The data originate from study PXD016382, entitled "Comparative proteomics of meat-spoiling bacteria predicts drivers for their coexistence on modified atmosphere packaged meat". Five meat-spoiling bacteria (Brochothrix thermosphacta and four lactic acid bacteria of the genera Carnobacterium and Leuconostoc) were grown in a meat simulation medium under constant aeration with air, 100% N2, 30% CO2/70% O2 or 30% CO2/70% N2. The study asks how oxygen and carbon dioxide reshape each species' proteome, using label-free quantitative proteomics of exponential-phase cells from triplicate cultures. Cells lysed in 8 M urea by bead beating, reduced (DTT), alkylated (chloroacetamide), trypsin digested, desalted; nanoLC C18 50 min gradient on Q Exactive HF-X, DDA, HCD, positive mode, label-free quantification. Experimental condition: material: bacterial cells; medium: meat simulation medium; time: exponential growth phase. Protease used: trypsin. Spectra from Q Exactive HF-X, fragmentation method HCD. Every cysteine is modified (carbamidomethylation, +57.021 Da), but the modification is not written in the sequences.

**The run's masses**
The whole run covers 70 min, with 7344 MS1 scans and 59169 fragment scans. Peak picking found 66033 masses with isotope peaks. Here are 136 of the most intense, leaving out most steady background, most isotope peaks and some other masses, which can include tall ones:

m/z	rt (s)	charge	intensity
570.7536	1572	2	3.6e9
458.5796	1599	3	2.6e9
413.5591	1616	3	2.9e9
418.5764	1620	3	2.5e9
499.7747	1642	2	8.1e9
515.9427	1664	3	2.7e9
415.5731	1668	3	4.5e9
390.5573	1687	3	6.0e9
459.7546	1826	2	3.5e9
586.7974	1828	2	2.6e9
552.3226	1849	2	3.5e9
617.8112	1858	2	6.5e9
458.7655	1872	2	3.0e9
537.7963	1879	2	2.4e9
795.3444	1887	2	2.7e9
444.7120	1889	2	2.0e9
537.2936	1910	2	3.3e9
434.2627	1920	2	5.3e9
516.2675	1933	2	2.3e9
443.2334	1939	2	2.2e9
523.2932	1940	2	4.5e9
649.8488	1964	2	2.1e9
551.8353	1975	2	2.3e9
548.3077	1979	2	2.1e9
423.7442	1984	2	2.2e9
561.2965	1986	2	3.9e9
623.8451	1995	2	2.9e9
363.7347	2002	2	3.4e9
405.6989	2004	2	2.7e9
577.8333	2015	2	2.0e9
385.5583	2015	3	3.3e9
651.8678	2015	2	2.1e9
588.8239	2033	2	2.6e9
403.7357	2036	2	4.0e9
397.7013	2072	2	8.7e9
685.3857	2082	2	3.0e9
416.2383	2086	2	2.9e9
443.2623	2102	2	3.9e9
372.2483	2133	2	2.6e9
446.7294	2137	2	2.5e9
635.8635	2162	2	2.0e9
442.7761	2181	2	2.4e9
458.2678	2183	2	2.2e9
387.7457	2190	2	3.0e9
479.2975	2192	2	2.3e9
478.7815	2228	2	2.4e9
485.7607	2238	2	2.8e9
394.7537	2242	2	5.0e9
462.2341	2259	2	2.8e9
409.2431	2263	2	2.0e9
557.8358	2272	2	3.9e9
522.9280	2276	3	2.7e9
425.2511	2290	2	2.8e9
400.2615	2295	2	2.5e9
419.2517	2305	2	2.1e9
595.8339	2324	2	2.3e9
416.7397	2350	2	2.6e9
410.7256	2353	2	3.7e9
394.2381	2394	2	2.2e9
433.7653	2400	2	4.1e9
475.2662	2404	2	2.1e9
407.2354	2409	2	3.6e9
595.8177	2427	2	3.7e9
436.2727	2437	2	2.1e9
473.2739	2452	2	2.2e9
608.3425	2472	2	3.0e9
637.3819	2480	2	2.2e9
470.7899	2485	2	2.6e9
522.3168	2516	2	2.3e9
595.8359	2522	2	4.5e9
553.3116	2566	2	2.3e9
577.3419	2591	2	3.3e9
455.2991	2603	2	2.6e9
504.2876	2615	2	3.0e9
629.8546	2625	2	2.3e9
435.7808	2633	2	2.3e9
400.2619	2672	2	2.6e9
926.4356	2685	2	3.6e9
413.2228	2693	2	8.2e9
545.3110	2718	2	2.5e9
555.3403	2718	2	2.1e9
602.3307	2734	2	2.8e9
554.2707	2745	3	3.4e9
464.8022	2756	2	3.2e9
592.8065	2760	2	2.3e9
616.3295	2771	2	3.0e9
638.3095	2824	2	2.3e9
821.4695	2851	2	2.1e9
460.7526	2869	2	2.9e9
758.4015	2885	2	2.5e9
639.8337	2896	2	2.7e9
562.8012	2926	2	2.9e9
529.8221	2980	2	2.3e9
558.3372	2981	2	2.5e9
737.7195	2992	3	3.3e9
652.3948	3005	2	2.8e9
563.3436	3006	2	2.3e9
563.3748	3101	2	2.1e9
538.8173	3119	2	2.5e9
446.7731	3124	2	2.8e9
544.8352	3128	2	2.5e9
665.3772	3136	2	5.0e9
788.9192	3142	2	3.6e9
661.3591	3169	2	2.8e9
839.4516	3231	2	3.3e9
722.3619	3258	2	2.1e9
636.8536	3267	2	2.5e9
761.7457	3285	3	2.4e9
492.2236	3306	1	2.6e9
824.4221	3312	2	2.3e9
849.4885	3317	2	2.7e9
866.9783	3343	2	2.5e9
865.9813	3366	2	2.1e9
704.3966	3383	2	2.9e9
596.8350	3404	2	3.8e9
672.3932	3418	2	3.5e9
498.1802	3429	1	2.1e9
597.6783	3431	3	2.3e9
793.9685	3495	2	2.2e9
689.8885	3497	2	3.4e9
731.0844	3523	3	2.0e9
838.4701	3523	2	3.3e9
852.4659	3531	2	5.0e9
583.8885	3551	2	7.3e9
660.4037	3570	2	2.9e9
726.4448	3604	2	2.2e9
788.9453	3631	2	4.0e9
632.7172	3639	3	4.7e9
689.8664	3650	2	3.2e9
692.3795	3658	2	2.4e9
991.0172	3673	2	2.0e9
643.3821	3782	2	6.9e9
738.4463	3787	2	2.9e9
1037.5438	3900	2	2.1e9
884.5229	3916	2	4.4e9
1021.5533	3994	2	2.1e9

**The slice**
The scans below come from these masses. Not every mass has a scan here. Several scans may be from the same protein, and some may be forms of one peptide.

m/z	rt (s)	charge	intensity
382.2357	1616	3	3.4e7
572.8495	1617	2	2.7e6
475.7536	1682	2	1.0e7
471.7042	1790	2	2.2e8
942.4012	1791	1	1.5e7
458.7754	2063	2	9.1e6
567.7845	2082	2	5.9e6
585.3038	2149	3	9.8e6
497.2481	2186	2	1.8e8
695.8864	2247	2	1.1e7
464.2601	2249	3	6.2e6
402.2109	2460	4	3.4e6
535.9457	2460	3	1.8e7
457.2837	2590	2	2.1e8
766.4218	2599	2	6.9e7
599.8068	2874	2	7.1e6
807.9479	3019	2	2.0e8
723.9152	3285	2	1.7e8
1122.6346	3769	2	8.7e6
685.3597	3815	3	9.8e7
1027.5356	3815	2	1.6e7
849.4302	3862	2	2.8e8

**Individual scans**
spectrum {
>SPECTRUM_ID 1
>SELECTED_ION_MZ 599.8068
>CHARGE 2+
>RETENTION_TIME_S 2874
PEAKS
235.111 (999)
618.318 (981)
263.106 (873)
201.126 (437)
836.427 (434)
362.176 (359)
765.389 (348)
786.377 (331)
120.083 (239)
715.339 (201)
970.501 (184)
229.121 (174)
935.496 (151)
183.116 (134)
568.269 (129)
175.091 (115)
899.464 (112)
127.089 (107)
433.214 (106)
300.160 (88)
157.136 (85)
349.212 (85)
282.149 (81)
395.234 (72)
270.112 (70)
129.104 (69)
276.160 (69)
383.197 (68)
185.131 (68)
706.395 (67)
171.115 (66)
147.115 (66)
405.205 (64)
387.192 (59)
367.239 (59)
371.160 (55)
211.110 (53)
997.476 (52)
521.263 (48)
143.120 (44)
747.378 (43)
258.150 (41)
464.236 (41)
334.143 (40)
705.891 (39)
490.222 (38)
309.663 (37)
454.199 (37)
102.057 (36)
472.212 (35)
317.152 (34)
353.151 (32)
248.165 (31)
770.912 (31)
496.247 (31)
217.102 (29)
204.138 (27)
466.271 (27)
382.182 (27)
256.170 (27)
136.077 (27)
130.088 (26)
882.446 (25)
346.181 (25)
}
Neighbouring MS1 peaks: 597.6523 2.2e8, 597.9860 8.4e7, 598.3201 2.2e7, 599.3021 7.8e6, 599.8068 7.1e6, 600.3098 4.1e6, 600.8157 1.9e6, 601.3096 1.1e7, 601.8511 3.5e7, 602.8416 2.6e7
Interpretation: EVALAFYEEK
Match confidence: 0.90
Ions assigned: a2 (201.126); y6 (786.377); imm F (120.083); y5 (715.339); y8 (970.501); b2 (229.121); y4 (568.269); y7 (899.464); b3 (300.160); b3-H2O (282.149); b4-H2O (395.234); y1-H2O (129.104); y2 (276.160); y1 (147.115); y3 (405.205); y3-H2O (387.192); b2-H2O (211.110); y2-H2O (258.150); a1 (102.057); b5-H2O (466.271); int. AFY (382.182); int. ALA (256.170); imm Y (136.077); y1-NH3 (130.088)
Likely co-fragmented peptide: DFVAFPGDTTK (2+), giving y2 (248.165); b2 (263.106); y3 (349.212); b3 (362.176); b4 (433.214); y5 (521.263); y6 (618.318); y7 (765.389); y8 (836.427); y9 (935.496)

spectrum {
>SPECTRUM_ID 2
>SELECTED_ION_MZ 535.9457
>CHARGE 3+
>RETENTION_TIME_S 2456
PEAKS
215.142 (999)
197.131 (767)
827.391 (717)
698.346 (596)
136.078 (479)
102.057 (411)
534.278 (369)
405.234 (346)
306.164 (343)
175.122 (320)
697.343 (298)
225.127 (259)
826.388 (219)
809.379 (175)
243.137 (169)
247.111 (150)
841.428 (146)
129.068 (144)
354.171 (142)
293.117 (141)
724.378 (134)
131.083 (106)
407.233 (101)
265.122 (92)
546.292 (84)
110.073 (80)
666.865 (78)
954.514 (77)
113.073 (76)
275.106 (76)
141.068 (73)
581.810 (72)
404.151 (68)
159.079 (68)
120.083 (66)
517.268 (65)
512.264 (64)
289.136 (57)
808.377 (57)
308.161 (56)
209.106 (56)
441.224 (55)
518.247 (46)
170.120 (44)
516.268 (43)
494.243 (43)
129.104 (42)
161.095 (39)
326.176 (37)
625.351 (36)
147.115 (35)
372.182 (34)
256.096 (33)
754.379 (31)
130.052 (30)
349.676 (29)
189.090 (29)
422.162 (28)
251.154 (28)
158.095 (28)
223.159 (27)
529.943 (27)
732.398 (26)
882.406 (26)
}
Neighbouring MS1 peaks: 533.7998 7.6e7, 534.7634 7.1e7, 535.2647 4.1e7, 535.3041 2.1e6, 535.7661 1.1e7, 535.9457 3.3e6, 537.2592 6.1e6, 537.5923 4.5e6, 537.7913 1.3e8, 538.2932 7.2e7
Interpretation: GTDGLAHISELAHER
Match confidence: 0.99
Ions assigned: imm E (102.057); y1 (175.122); y7 (841.428); y13++ (724.378); a2 (131.083); y9++ (546.292); imm H (110.073); y12++ (666.865); y8 (954.514); b2-H2O (141.068); y10++ (581.810); b2 (159.079); y4 (512.264); y3 (441.224); y5 (625.351); b3-H2O (256.096); y1-NH3 (158.095); precursor-H2O+++ (529.943)

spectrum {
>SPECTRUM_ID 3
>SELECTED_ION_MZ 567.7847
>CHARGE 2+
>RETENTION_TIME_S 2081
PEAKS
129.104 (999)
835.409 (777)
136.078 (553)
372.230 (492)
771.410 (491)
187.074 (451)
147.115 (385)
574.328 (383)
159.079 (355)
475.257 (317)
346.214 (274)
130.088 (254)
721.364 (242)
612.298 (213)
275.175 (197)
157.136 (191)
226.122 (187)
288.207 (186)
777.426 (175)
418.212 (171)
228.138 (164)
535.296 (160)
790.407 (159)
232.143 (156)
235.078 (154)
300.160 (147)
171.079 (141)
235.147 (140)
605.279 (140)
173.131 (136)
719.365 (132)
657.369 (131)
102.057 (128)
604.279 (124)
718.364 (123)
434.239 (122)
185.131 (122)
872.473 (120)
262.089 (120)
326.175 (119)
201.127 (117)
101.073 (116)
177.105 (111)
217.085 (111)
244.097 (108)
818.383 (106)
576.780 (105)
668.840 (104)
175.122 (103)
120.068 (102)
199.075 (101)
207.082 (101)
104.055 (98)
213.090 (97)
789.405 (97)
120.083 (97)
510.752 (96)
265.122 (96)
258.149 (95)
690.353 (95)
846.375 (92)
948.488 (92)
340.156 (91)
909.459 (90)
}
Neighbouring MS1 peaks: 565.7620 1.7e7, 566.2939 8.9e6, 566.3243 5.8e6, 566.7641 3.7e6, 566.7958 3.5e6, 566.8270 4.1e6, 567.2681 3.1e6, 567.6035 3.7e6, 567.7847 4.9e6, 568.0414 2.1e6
Interpretation: DAINM(ox)VEAGAK
Match confidence: 0.99
Ions assigned: y1-H2O (129.104); y8 (835.409); y8-CH4SO (771.410); b2 (187.074); y1 (147.115); y6 (574.328); a2 (159.079); y5 (475.257); y4 (346.214); y1-NH3 (130.088); y7 (721.364); y3 (275.175); y8++ (418.212); b3 (300.160); y7-CH4SO (657.369); imm E (102.057); y2-NH3 (201.127); y8-NH3 (818.383); imm M (104.055); y3-NH3 (258.149); y9 (948.488)

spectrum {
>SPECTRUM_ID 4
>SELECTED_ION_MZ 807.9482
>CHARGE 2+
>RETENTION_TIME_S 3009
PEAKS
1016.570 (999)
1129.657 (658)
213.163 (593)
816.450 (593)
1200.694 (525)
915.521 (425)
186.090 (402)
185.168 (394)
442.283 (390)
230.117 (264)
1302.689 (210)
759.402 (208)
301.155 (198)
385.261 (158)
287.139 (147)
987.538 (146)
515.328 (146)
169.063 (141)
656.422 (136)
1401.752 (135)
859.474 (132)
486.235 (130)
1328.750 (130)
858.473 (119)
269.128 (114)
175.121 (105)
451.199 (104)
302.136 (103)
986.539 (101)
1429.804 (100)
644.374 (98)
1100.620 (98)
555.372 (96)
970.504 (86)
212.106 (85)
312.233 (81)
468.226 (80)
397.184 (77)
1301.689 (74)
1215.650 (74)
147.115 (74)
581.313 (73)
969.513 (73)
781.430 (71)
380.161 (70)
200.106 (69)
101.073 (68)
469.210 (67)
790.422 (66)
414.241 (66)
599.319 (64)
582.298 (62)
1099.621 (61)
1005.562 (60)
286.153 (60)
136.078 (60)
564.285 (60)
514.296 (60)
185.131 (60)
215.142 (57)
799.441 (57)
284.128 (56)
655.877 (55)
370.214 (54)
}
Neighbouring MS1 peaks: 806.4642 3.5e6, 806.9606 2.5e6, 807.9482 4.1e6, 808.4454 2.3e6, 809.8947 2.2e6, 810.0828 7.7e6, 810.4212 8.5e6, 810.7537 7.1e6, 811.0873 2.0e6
Interpretation: GQTQALTVCTLGPLR
Match confidence: 0.99
Ions assigned: y9 (1016.570); y10 (1129.657); y7 (816.450); y11 (1200.694); y8 (915.521); b2 (186.090); y4 (442.283); int. QT (230.117); int. TQA (301.155); y3 (385.261); b3 (287.139); b2-NH3 (169.063); y6 (656.422); b5 (486.235); y12 (1328.750); b3-H2O (269.128); y1 (175.121); y13 (1429.804); y5 (555.372); int. QT-H2O (212.106); b5-H2O (468.226); b4-H2O (397.184); b6-H2O (581.313); b8-H2O (781.430); int. QA (200.106); imm Q (101.073); b5-NH3 (469.210); int. TQAL (414.241); b6 (599.319); b6-NH3 (582.298); int. AL (185.131); int. LT (215.142); b8 (799.441); y12-H2O++ (655.877)

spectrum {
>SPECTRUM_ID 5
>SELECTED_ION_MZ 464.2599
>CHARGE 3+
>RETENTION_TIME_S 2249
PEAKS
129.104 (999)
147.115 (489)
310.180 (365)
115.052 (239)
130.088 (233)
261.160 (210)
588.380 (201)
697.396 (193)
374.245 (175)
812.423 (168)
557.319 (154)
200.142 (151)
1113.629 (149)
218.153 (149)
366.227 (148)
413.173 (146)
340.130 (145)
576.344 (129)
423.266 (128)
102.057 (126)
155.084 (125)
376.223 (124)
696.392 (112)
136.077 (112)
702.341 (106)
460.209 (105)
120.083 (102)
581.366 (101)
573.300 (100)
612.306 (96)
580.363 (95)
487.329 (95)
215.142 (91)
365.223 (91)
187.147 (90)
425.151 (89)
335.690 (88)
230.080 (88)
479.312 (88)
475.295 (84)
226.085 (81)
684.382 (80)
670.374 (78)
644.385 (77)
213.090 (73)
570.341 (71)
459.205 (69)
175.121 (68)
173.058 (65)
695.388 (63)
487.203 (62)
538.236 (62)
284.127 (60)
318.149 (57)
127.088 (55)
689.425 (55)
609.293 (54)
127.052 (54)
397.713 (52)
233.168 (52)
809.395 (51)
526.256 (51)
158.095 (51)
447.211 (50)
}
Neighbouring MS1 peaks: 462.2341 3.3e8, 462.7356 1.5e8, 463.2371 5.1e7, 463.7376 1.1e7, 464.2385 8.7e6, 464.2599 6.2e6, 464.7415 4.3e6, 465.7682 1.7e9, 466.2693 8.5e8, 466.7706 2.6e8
Interpretation: KESDIELTVAGTK
Match confidence: 0.99
Ions assigned: y1-H2O (129.104); y1 (147.115); y1-NH3 (130.088); y6 (576.344); imm E (102.057); y4 (376.223); b6 (702.341); b4 (460.209); b5 (573.300); y5 (475.295); y7 (689.425)

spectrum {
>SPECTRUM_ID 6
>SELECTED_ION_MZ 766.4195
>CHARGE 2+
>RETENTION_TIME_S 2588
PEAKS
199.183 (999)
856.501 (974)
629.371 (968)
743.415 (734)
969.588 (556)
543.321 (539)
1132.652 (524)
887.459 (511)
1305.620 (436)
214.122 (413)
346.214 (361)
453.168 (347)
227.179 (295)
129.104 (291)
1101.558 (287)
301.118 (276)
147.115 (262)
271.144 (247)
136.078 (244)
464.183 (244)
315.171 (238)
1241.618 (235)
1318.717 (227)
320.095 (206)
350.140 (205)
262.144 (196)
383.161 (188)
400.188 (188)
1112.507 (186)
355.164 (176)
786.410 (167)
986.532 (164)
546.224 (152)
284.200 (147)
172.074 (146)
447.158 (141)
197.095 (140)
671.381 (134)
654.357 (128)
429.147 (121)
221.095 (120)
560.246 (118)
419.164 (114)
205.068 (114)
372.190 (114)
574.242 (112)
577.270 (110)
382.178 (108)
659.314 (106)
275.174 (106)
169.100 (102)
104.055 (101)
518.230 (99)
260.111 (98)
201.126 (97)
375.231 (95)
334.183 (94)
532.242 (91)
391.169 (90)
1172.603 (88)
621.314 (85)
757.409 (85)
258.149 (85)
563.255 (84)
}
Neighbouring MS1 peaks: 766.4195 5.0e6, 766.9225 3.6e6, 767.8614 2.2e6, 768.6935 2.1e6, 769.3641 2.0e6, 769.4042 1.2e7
Interpretation: VNGEYIINPSVAQK
Match confidence: 0.99
Ions assigned: y8 (856.501); y6 (629.371); y7 (743.415); y9 (969.588); y10 (1132.652); b2 (214.122); y3 (346.214); y1-H2O (129.104); int. NGE (301.118); y1 (147.115); b3 (271.144); imm Y (136.078); int. NGEY (464.183); y12 (1318.717); int. GEY (350.140); b4-NH3 (383.161); b4 (400.188); b5-NH3 (546.224); int. NG (172.074); b2-NH3 (197.095); a4 (372.190); b4-H2O (382.178); b6-NH3 (659.314); y2 (275.174); precursor-H2O++ (757.409); y2-NH3 (258.149); b5 (563.255)
Likely co-fragmented peptide: IIGM(ox)DVTDQPALDK (2+), giving b2 (227.179); y2 (262.144); b3 (284.200); y3 (375.231); y5 (543.321); y6 (671.381); y7 (786.410); y8 (887.459); y9 (986.532); y10 (1101.558); y12 (1305.620)

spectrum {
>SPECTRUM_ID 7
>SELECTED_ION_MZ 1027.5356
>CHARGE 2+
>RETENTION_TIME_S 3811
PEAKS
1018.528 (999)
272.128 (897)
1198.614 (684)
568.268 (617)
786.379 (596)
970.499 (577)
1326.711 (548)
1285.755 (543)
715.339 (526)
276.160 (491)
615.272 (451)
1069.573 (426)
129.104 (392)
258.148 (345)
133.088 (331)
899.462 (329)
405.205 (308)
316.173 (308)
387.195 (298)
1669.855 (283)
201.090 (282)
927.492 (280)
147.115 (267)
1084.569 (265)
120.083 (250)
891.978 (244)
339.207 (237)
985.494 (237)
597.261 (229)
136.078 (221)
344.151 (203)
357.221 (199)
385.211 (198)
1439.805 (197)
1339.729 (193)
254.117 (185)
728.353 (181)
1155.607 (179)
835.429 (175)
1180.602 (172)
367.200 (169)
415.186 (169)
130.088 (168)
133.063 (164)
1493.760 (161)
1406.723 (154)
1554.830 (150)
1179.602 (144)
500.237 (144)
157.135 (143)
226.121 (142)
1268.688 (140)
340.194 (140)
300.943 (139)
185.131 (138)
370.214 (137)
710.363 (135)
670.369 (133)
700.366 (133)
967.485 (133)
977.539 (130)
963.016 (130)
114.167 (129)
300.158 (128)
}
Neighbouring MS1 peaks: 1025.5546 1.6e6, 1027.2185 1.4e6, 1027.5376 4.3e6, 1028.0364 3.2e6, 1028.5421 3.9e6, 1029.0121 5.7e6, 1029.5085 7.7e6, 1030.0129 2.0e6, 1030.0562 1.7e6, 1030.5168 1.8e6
Compared with scan 1, the neutral mass is about 855.46 Da heavier. The peaks in common include that scan's y1, y2, y3, y4, y5, y6, y7 and y8. Shifted by that mass: scan 1's b2 to 1084.569 (b10 here), b3 to 1155.607 (b11 here).
Interpretation: EAAIDDLKEVALAFYEEK
Match confidence: 0.99
Ions assigned: precursor-H2O++ (1018.528); b3 (272.128); y10 (1198.614); y4 (568.268); y6 (786.379); y8 (970.499); y11 (1326.711); y5 (715.339); y2 (276.160); b6 (615.272); y9 (1069.573); y1-H2O (129.104); y2-H2O (258.148); y7 (899.462); y3 (405.205); y3-H2O (387.195); y14 (1669.855); b2 (201.090); y16++ (927.492); y1 (147.115); b10 (1084.569); imm F (120.083); y15++ (891.978); b9 (985.494); b6-H2O (597.261); imm Y (136.078); int. IDD (344.151); a4 (357.221); b4 (385.211); y12 (1439.805); b13 (1339.729); b3-H2O (254.117); b7 (728.353); b11 (1155.607); y14++ (835.429); y10-H2O (1180.602); b4-H2O (367.200); int. AIDD (415.186); y1-NH3 (130.088); y13 (1554.830); b5 (500.237); int. AI-CO (157.135); b12 (1268.688); int. AI (185.131); b13++ (670.369); a7 (700.366); b9-H2O (967.485); y17++ (963.016); int. AID (300.158)
Likely co-fragmented peptide: AMLMLSGGIDSPVAGYLAMR (2+), giving b3 (316.173); y9 (977.539); y11 (1179.602); y14 (1406.723); y15 (1493.760)

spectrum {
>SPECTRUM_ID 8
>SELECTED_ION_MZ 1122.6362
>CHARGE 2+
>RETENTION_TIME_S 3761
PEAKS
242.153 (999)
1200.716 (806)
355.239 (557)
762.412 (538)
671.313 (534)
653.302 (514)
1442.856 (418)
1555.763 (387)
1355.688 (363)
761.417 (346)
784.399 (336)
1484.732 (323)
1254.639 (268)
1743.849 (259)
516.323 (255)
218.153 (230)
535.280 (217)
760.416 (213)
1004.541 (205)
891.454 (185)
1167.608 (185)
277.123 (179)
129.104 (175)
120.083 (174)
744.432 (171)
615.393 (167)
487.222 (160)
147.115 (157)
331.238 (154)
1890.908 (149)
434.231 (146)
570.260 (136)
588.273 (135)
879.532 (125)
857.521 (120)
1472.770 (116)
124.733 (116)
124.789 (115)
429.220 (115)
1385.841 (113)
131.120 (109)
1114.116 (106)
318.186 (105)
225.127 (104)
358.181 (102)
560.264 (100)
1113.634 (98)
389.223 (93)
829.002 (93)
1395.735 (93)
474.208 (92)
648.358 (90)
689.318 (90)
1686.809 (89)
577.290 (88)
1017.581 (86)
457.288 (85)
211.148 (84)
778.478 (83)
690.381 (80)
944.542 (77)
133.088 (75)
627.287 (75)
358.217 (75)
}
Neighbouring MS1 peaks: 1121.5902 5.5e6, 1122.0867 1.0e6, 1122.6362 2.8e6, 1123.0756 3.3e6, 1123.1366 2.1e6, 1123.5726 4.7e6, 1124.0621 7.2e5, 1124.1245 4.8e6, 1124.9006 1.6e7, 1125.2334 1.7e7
Interpretation: (pyro)-QVFETTLGGKPFVIEVGQIAK
Match confidence: 0.99
Ions assigned: y11 (1200.716); b6-H2O (671.313); y14 (1442.856); b7-H2O (784.399); y5 (516.323); y2 (218.153); y1-H2O (129.104); imm F (120.083); y7 (744.432); y6 (615.393); b4 (487.222); y1 (147.115); y3 (331.238); b5-H2O (570.260); b5 (588.273); y17++ (879.532); y8 (857.521); y13 (1385.841); precursor-NH3++ (1114.116); b3 (358.181); precursor-H2O++ (1113.634); y16++ (829.002); b6 (689.318); y19++ (1017.581); int. PFVI (457.288); y15++ (778.478)
Likely co-fragmented peptide: IQLFGMAETSYLENLTSAEK (2+), giving b2 (242.153); b3 (355.239); y4 (434.231); y5 (535.280); b7 (761.417); y7 (762.412); y8 (891.454); y9 (1004.541); y10 (1167.608); y11 (1254.639); y12 (1355.688); y13 (1484.732); y14 (1555.763); y15 (1686.809); y17 (1890.908)

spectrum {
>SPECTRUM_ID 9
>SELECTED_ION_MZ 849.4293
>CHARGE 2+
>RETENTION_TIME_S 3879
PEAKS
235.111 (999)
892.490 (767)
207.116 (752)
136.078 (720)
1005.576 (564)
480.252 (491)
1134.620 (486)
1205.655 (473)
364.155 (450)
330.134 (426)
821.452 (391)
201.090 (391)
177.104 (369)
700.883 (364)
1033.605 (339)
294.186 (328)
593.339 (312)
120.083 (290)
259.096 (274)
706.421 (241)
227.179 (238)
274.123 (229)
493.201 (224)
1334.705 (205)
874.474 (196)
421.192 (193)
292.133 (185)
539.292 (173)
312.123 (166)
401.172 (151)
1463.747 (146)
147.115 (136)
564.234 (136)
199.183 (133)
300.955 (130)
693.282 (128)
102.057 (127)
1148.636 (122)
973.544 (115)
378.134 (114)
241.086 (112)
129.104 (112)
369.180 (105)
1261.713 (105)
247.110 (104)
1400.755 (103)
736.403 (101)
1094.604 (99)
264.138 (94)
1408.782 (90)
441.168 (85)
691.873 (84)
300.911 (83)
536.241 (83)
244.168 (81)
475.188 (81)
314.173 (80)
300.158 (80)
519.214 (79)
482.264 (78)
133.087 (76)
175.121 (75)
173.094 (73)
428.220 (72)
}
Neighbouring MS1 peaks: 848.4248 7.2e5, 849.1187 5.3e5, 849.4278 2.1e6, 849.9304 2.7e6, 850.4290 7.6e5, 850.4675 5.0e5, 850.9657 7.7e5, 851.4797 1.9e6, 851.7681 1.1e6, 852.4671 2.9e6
Interpretation: YAEEAELADILGEFK
Match confidence: 0.99
Ions assigned: b2 (235.111); y8 (892.490); a2 (207.116); imm Y (136.078); y9 (1005.576); y4 (480.252); y10 (1134.620); y11 (1205.655); b3 (364.155); int. AEE (330.134); y7 (821.452); int. AE (201.090); y2 (294.186); y5 (593.339); imm F (120.083); int. EE (259.096); y6 (706.421); int. IL (227.179); b4 (493.201); y12 (1334.705); y8-H2O (874.474); int. AEE-H2O (312.123); int. AEEA (401.172); y13 (1463.747); y1 (147.115); b5 (564.234); int. IL-CO (199.183); b6 (693.282); imm E (102.057); int. EE-H2O (241.086); y1-H2O (129.104); a5 (536.241); b4-H2O (475.188); int. AEL (314.173); int. LAD (300.158); int. AE-CO (173.094)

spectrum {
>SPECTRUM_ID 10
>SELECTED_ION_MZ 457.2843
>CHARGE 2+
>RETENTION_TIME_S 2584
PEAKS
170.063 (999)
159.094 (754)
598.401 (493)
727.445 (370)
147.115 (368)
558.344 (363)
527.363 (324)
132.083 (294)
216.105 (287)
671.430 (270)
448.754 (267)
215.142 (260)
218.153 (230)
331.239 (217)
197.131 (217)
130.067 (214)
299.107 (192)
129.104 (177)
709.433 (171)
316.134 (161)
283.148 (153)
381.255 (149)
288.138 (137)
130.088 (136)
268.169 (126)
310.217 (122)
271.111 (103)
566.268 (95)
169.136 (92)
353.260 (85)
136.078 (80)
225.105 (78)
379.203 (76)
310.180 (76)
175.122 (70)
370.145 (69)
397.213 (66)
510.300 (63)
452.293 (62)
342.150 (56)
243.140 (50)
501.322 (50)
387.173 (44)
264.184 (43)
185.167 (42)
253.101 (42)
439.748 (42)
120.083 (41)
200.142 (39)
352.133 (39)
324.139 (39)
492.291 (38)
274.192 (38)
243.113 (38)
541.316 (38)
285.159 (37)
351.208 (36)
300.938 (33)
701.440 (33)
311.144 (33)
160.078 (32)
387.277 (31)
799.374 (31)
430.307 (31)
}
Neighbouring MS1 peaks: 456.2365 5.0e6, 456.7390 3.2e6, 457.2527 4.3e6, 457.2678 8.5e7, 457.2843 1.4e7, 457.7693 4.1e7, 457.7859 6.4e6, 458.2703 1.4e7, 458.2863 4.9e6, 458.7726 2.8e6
Interpretation: EIIGNIVR
Match confidence: 0.90
Ions assigned: y5 (558.344); y6 (671.430); a2 (215.142); y1 (175.122); b2 (243.140); y4 (501.322); y2 (274.192); y5-NH3 (541.316); y3 (387.277)
Likely co-fragmented peptide: WEAPVIAK (2+), giving y1 (147.115); y2 (218.153); b2 (316.134); y3 (331.239); b3 (387.173); y4 (430.307); y5 (527.363); y6 (598.401); y7 (727.445)

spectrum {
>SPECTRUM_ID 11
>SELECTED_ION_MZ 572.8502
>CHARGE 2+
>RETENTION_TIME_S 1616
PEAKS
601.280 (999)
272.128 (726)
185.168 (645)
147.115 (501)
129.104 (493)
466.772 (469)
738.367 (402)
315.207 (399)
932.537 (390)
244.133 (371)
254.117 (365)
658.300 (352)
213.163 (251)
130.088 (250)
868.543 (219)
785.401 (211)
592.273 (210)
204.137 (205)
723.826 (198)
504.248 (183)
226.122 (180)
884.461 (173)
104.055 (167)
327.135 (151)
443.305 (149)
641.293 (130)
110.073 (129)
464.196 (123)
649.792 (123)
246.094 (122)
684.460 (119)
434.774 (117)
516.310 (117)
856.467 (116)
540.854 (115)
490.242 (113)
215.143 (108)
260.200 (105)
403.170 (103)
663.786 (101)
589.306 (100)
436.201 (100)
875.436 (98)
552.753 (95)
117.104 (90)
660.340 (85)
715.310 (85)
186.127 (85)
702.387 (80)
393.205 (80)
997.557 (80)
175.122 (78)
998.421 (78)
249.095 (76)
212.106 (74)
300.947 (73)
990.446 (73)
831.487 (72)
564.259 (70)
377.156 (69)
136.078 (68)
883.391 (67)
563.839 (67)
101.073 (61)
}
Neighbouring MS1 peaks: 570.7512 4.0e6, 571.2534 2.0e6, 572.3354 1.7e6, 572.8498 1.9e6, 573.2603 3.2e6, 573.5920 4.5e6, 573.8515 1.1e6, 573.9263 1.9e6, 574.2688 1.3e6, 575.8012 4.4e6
Interpretation: IVTM(ox)QIKPAK
Match confidence: 0.99
Ions assigned: a2 (185.168); y1 (147.115); y1-H2O (129.104); y8++ (466.772); y3 (315.207); y8 (932.537); b2 (213.163); y1-NH3 (130.088); y8-CH4SO (868.543); imm M (104.055); y4 (443.305); y8-CH4SO++ (434.774); y9++ (516.310); precursor-CH4SO++ (540.854); int. TM(ox)QI (490.242); b5 (589.306); y7 (831.487); int. TM(ox)Q (377.156); precursor-H2O++ (563.839); imm Q (101.073)

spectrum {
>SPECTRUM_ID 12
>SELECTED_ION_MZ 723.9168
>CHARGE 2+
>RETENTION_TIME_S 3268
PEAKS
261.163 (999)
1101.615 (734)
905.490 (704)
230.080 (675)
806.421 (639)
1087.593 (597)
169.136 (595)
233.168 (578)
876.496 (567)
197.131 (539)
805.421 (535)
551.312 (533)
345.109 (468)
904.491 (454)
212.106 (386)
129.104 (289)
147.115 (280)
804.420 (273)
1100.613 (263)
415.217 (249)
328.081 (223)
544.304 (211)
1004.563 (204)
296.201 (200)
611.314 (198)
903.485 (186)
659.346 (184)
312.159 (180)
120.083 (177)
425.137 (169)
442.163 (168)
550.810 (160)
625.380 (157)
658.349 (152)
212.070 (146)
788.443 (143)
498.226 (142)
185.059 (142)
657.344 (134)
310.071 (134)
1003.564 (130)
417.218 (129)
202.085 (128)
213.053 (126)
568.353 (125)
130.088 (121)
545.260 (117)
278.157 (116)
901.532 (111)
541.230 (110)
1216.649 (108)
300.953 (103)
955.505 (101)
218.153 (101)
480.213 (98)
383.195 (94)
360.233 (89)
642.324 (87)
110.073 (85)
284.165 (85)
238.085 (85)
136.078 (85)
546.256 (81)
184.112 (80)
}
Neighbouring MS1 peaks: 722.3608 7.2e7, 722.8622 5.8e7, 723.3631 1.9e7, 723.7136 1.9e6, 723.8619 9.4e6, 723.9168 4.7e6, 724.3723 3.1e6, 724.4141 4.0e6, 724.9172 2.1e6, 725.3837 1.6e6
Interpretation: LFVPNPAYVAEVK
Match confidence: 0.90
Ions assigned: b2 (261.163); y10 (1087.593); a2 (233.168); y8 (876.496); y1-H2O (129.104); y1 (147.115); y10++ (544.304); imm F (120.083); y1-NH3 (130.088); b3 (360.233); imm Y (136.078)
Likely co-fragmented peptide: DNDPVVFLEHMK (2+), giving b2 (230.080); y2 (278.157); b3 (345.109); y3 (415.217); b4 (442.163); b5 (541.230); y5 (657.344); y6 (804.420); y7 (903.485)

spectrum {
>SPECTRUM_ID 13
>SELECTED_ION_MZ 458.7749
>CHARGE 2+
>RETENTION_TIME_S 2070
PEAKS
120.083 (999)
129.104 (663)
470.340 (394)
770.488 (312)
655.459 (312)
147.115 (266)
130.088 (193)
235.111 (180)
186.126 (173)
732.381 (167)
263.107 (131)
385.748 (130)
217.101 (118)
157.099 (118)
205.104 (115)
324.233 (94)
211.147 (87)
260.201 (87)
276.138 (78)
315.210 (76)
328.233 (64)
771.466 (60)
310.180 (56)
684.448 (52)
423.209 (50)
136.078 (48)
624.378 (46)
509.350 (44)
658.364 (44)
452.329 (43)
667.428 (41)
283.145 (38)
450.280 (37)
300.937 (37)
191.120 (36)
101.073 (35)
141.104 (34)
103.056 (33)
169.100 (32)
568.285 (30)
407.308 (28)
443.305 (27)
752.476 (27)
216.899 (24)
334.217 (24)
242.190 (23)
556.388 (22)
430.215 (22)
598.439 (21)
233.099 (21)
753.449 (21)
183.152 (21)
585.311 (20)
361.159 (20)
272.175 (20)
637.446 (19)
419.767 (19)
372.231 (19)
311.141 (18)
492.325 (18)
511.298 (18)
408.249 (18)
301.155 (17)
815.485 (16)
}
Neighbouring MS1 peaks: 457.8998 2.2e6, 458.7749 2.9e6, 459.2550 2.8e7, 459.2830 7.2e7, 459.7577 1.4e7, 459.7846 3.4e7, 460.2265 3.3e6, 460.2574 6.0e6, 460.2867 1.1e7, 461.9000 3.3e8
Relative to scan 11, this peptide measures about 228.15 Da lighter. Shared peaks include scan 11's y1, y3 and y4. Moved by the same mass: scan 11's b5 to 361.159 (b3 here).
Interpretation: TMQIKPAK
Match confidence: 0.80
Could also be: none of these, probability 0.20
Ions assigned: y1-H2O (129.104); y1 (147.115); y1-NH3 (130.088); a2 (205.104); y3 (315.210); y6 (684.448); y6-NH3 (667.428); imm Q (101.073); y4 (443.305); y6-NH3++ (334.217); y5 (556.388); b2 (233.099); b5-NH3 (585.311); b3 (361.159); y7++ (408.249); y7 (815.485)

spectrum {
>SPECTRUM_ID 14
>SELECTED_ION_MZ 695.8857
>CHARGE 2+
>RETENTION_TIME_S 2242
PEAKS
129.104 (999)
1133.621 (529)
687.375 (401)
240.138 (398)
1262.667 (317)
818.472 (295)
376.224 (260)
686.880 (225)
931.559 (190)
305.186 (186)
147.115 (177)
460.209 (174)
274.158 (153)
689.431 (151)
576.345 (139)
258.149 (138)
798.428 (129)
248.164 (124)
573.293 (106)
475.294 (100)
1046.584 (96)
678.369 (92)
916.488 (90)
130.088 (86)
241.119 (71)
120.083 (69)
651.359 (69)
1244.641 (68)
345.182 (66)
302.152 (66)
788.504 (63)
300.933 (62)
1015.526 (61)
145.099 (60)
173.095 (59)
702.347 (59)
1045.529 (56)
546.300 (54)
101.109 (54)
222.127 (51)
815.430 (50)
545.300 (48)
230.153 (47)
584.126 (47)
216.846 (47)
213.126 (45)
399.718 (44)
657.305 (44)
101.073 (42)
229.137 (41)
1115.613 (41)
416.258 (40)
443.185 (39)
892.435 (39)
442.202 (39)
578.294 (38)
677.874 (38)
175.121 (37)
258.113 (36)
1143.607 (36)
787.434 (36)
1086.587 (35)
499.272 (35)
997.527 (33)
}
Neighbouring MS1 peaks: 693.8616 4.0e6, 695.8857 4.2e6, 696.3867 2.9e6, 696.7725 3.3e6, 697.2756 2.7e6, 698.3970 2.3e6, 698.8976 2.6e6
The same neutral mass as scan 5, in a different charge state and at about the same time. The peaks in common include that scan's b4, b5, b6, y1, y4, y5, y6 and y7.
Interpretation: KESDIELTVAGTK
Match confidence: 0.99
Ions assigned: y1-H2O (129.104); y11 (1133.621); precursor-NH3++ (687.375); b2-H2O (240.138); y12 (1262.667); y8 (818.472); y4 (376.224); precursor-H2O++ (686.880); y9 (931.559); y3 (305.186); y1 (147.115); b4 (460.209); y7 (689.431); y6 (576.345); b2 (258.149); y2 (248.164); b5 (573.293); y5 (475.294); y10 (1046.584); y1-NH3 (130.088); b2-NH3 (241.119); b12 (1244.641); b3 (345.182); b6 (702.347); a1 (101.109); b7 (815.430); a5 (545.300); a2 (230.153); y11-H2O (1115.613); b4-NH3 (443.185); b4-H2O (442.202); b11 (1143.607); a7 (787.434); b10 (1086.587); b9-H2O++ (499.272); b9-H2O (997.527)

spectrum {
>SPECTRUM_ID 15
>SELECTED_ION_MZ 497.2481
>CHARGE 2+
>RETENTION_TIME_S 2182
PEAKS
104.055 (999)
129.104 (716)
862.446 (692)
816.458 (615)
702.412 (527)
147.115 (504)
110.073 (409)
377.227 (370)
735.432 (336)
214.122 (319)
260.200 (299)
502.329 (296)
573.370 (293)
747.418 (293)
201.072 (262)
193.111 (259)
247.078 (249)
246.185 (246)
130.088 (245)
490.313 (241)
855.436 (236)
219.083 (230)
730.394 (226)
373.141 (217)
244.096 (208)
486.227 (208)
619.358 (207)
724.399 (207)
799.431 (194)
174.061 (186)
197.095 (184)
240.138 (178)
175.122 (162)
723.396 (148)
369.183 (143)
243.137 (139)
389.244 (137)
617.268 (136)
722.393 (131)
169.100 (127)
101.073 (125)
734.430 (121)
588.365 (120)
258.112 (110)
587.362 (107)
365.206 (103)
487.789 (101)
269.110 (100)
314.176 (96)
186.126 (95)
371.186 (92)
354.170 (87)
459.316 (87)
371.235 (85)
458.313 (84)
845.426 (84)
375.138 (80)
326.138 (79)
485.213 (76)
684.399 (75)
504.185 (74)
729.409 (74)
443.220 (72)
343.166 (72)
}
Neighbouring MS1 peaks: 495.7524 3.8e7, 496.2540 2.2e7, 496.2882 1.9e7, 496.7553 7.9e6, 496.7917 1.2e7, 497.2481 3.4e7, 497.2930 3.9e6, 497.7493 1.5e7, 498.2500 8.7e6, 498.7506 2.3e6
Interpretation: MDQEIMVK
Match confidence: 0.99
Ions assigned: imm M (104.055); y1-H2O (129.104); y7 (862.446); y1 (147.115); y3 (377.227); y6 (747.418); b2 (247.078); y2 (246.185); y1-NH3 (130.088); y4 (490.313); a2 (219.083); y6-NH3 (730.394); int. DQE (373.141); int. DQEI (486.227); y5 (619.358); b5 (617.268); imm Q (101.073); y6-H2O++ (365.206); y7-NH3 (845.426); b3 (375.138); b4 (504.185); y6-H2O (729.409)

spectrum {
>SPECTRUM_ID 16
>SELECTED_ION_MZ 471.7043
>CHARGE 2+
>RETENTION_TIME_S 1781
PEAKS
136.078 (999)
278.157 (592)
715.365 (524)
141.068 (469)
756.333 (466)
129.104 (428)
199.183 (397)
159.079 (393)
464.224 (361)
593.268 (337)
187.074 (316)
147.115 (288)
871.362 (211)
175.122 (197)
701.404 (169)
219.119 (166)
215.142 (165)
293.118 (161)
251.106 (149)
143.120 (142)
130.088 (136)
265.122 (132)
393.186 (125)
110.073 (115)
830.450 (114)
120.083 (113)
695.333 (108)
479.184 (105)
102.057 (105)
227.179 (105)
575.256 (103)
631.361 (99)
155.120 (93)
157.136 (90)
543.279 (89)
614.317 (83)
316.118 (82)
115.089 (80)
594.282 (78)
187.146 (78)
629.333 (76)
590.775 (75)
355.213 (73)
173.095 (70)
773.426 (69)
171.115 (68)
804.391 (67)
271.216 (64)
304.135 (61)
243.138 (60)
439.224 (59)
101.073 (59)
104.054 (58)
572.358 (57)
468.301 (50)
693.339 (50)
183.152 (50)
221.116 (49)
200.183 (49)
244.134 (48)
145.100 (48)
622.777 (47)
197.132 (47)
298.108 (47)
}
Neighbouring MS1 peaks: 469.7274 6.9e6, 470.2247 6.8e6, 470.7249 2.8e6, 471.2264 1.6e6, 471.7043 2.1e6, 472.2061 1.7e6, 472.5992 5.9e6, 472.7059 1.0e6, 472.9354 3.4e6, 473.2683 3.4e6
Interpretation: ADYEADMK
Match confidence: 0.99
Ions assigned: imm Y (136.078); y2 (278.157); y6 (756.333); y1-H2O (129.104); a2 (159.079); y4 (464.224); y5 (593.268); b2 (187.074); y1 (147.115); y7 (871.362); int. YE (293.118); y1-NH3 (130.088); int. YE-CO (265.122); y3 (393.186); b4 (479.184); imm E (102.057); y5-H2O (575.256); int. EAD (316.118); imm M (104.054); int. EAD-H2O (298.108)

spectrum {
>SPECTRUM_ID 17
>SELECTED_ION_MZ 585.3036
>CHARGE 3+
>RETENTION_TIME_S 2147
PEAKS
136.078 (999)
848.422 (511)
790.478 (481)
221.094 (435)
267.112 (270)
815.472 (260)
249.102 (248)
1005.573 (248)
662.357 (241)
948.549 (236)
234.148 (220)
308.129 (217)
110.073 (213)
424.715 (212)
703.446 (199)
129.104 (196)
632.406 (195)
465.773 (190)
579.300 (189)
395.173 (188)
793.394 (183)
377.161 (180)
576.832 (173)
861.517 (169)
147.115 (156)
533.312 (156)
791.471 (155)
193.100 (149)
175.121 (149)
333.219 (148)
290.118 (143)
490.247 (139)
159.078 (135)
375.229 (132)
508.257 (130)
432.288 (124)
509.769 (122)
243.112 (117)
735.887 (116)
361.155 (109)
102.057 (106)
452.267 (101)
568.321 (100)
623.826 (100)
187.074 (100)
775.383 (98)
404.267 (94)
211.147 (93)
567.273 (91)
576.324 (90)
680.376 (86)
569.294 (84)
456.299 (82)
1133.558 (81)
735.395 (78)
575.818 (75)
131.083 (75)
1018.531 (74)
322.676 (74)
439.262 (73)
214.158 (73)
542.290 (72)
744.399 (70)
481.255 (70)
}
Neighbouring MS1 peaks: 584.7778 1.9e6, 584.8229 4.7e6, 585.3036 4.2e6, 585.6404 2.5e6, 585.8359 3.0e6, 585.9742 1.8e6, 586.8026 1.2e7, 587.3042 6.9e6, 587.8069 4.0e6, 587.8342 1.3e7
Interpretation: EHQIIDGLGEEETKR
Match confidence: 0.99
Ions assigned: y7 (848.422); b2 (267.112); b2-H2O (249.102); y5 (662.357); imm H (110.073); y7++ (424.715); precursor-H2O+++ (579.300); b3 (395.173); b7 (793.394); b3-H2O (377.161); y4 (533.312); y1 (175.121); b4-H2O (490.247); b4 (508.257); y9++ (509.769); y13-NH3++ (735.887); a1 (102.057); y11++ (623.826); b7-H2O (775.383); y3 (404.267); y10 (1133.558); y13-H2O++ (735.395); y9 (1018.531); y5-H2O++ (322.676); y14+++ (542.290); y13++ (744.399); y8++ (481.255)
Likely co-fragmented peptide: YGSASASIVVSK (2+), giving y1 (147.115); b2 (221.094); y2 (234.148); b3 (308.129); y3 (333.219); y4 (432.288); y6 (632.406); y7 (703.446); y8 (790.478); y9 (861.517); y10 (948.549); y11 (1005.573)

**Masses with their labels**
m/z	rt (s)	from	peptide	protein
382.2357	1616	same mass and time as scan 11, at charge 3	IVTM(ox)QIKPAK	pnp
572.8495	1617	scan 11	IVTM(ox)QIKPAK	pnp
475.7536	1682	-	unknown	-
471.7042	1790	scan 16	ADYEADMK	pnp
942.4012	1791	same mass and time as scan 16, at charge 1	ADYEADMK	pnp
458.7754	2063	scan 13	TMQIKPAK (uncertain)	pnp, if the peptide is right
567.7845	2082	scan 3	DAINM(ox)VEAGAK	pnp
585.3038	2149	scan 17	EHQIIDGLGEEETKR	pnp
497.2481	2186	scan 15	MDQEIMVK	pnp
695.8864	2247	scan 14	KESDIELTVAGTK	pnp
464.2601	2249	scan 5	KESDIELTVAGTK	pnp
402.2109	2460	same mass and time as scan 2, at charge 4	GTDGLAHISELAHER	pnp
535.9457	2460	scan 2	GTDGLAHISELAHER	pnp
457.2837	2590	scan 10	EIIGNIVR	pnp
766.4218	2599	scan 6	VNGEYIINPSVAQK	pnp
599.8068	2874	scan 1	EVALAFYEEK	pnp
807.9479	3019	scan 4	GQTQALTVCTLGPLR	pnp
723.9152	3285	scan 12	LFVPNPAYVAEVK	pnp
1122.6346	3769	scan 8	(pyro)-QVFETTLGGKPFVIEVGQIAK	pnp
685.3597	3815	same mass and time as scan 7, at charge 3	EAAIDDLKEVALAFYEEK	pnp
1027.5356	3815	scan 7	EAAIDDLKEVALAFYEEK	pnp
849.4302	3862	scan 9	YAEEAELADILGEFK	pnp

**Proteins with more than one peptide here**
- Scans 1, 2, 3, 4, 5, 6, 7, 8, 9, 10, 11, 12, 14, 15, 16 and 17: 15 peptides of Polyribonucleotide nucleotidyltransferase (pnp, A0A1D2KHP7). These scans cover residues 5-25, 156-193, 234-254, 266-298, 350-379, 559-568, 614-621, 648-662 and 672-679 of its 703 residues. Scan 13 may belong here too.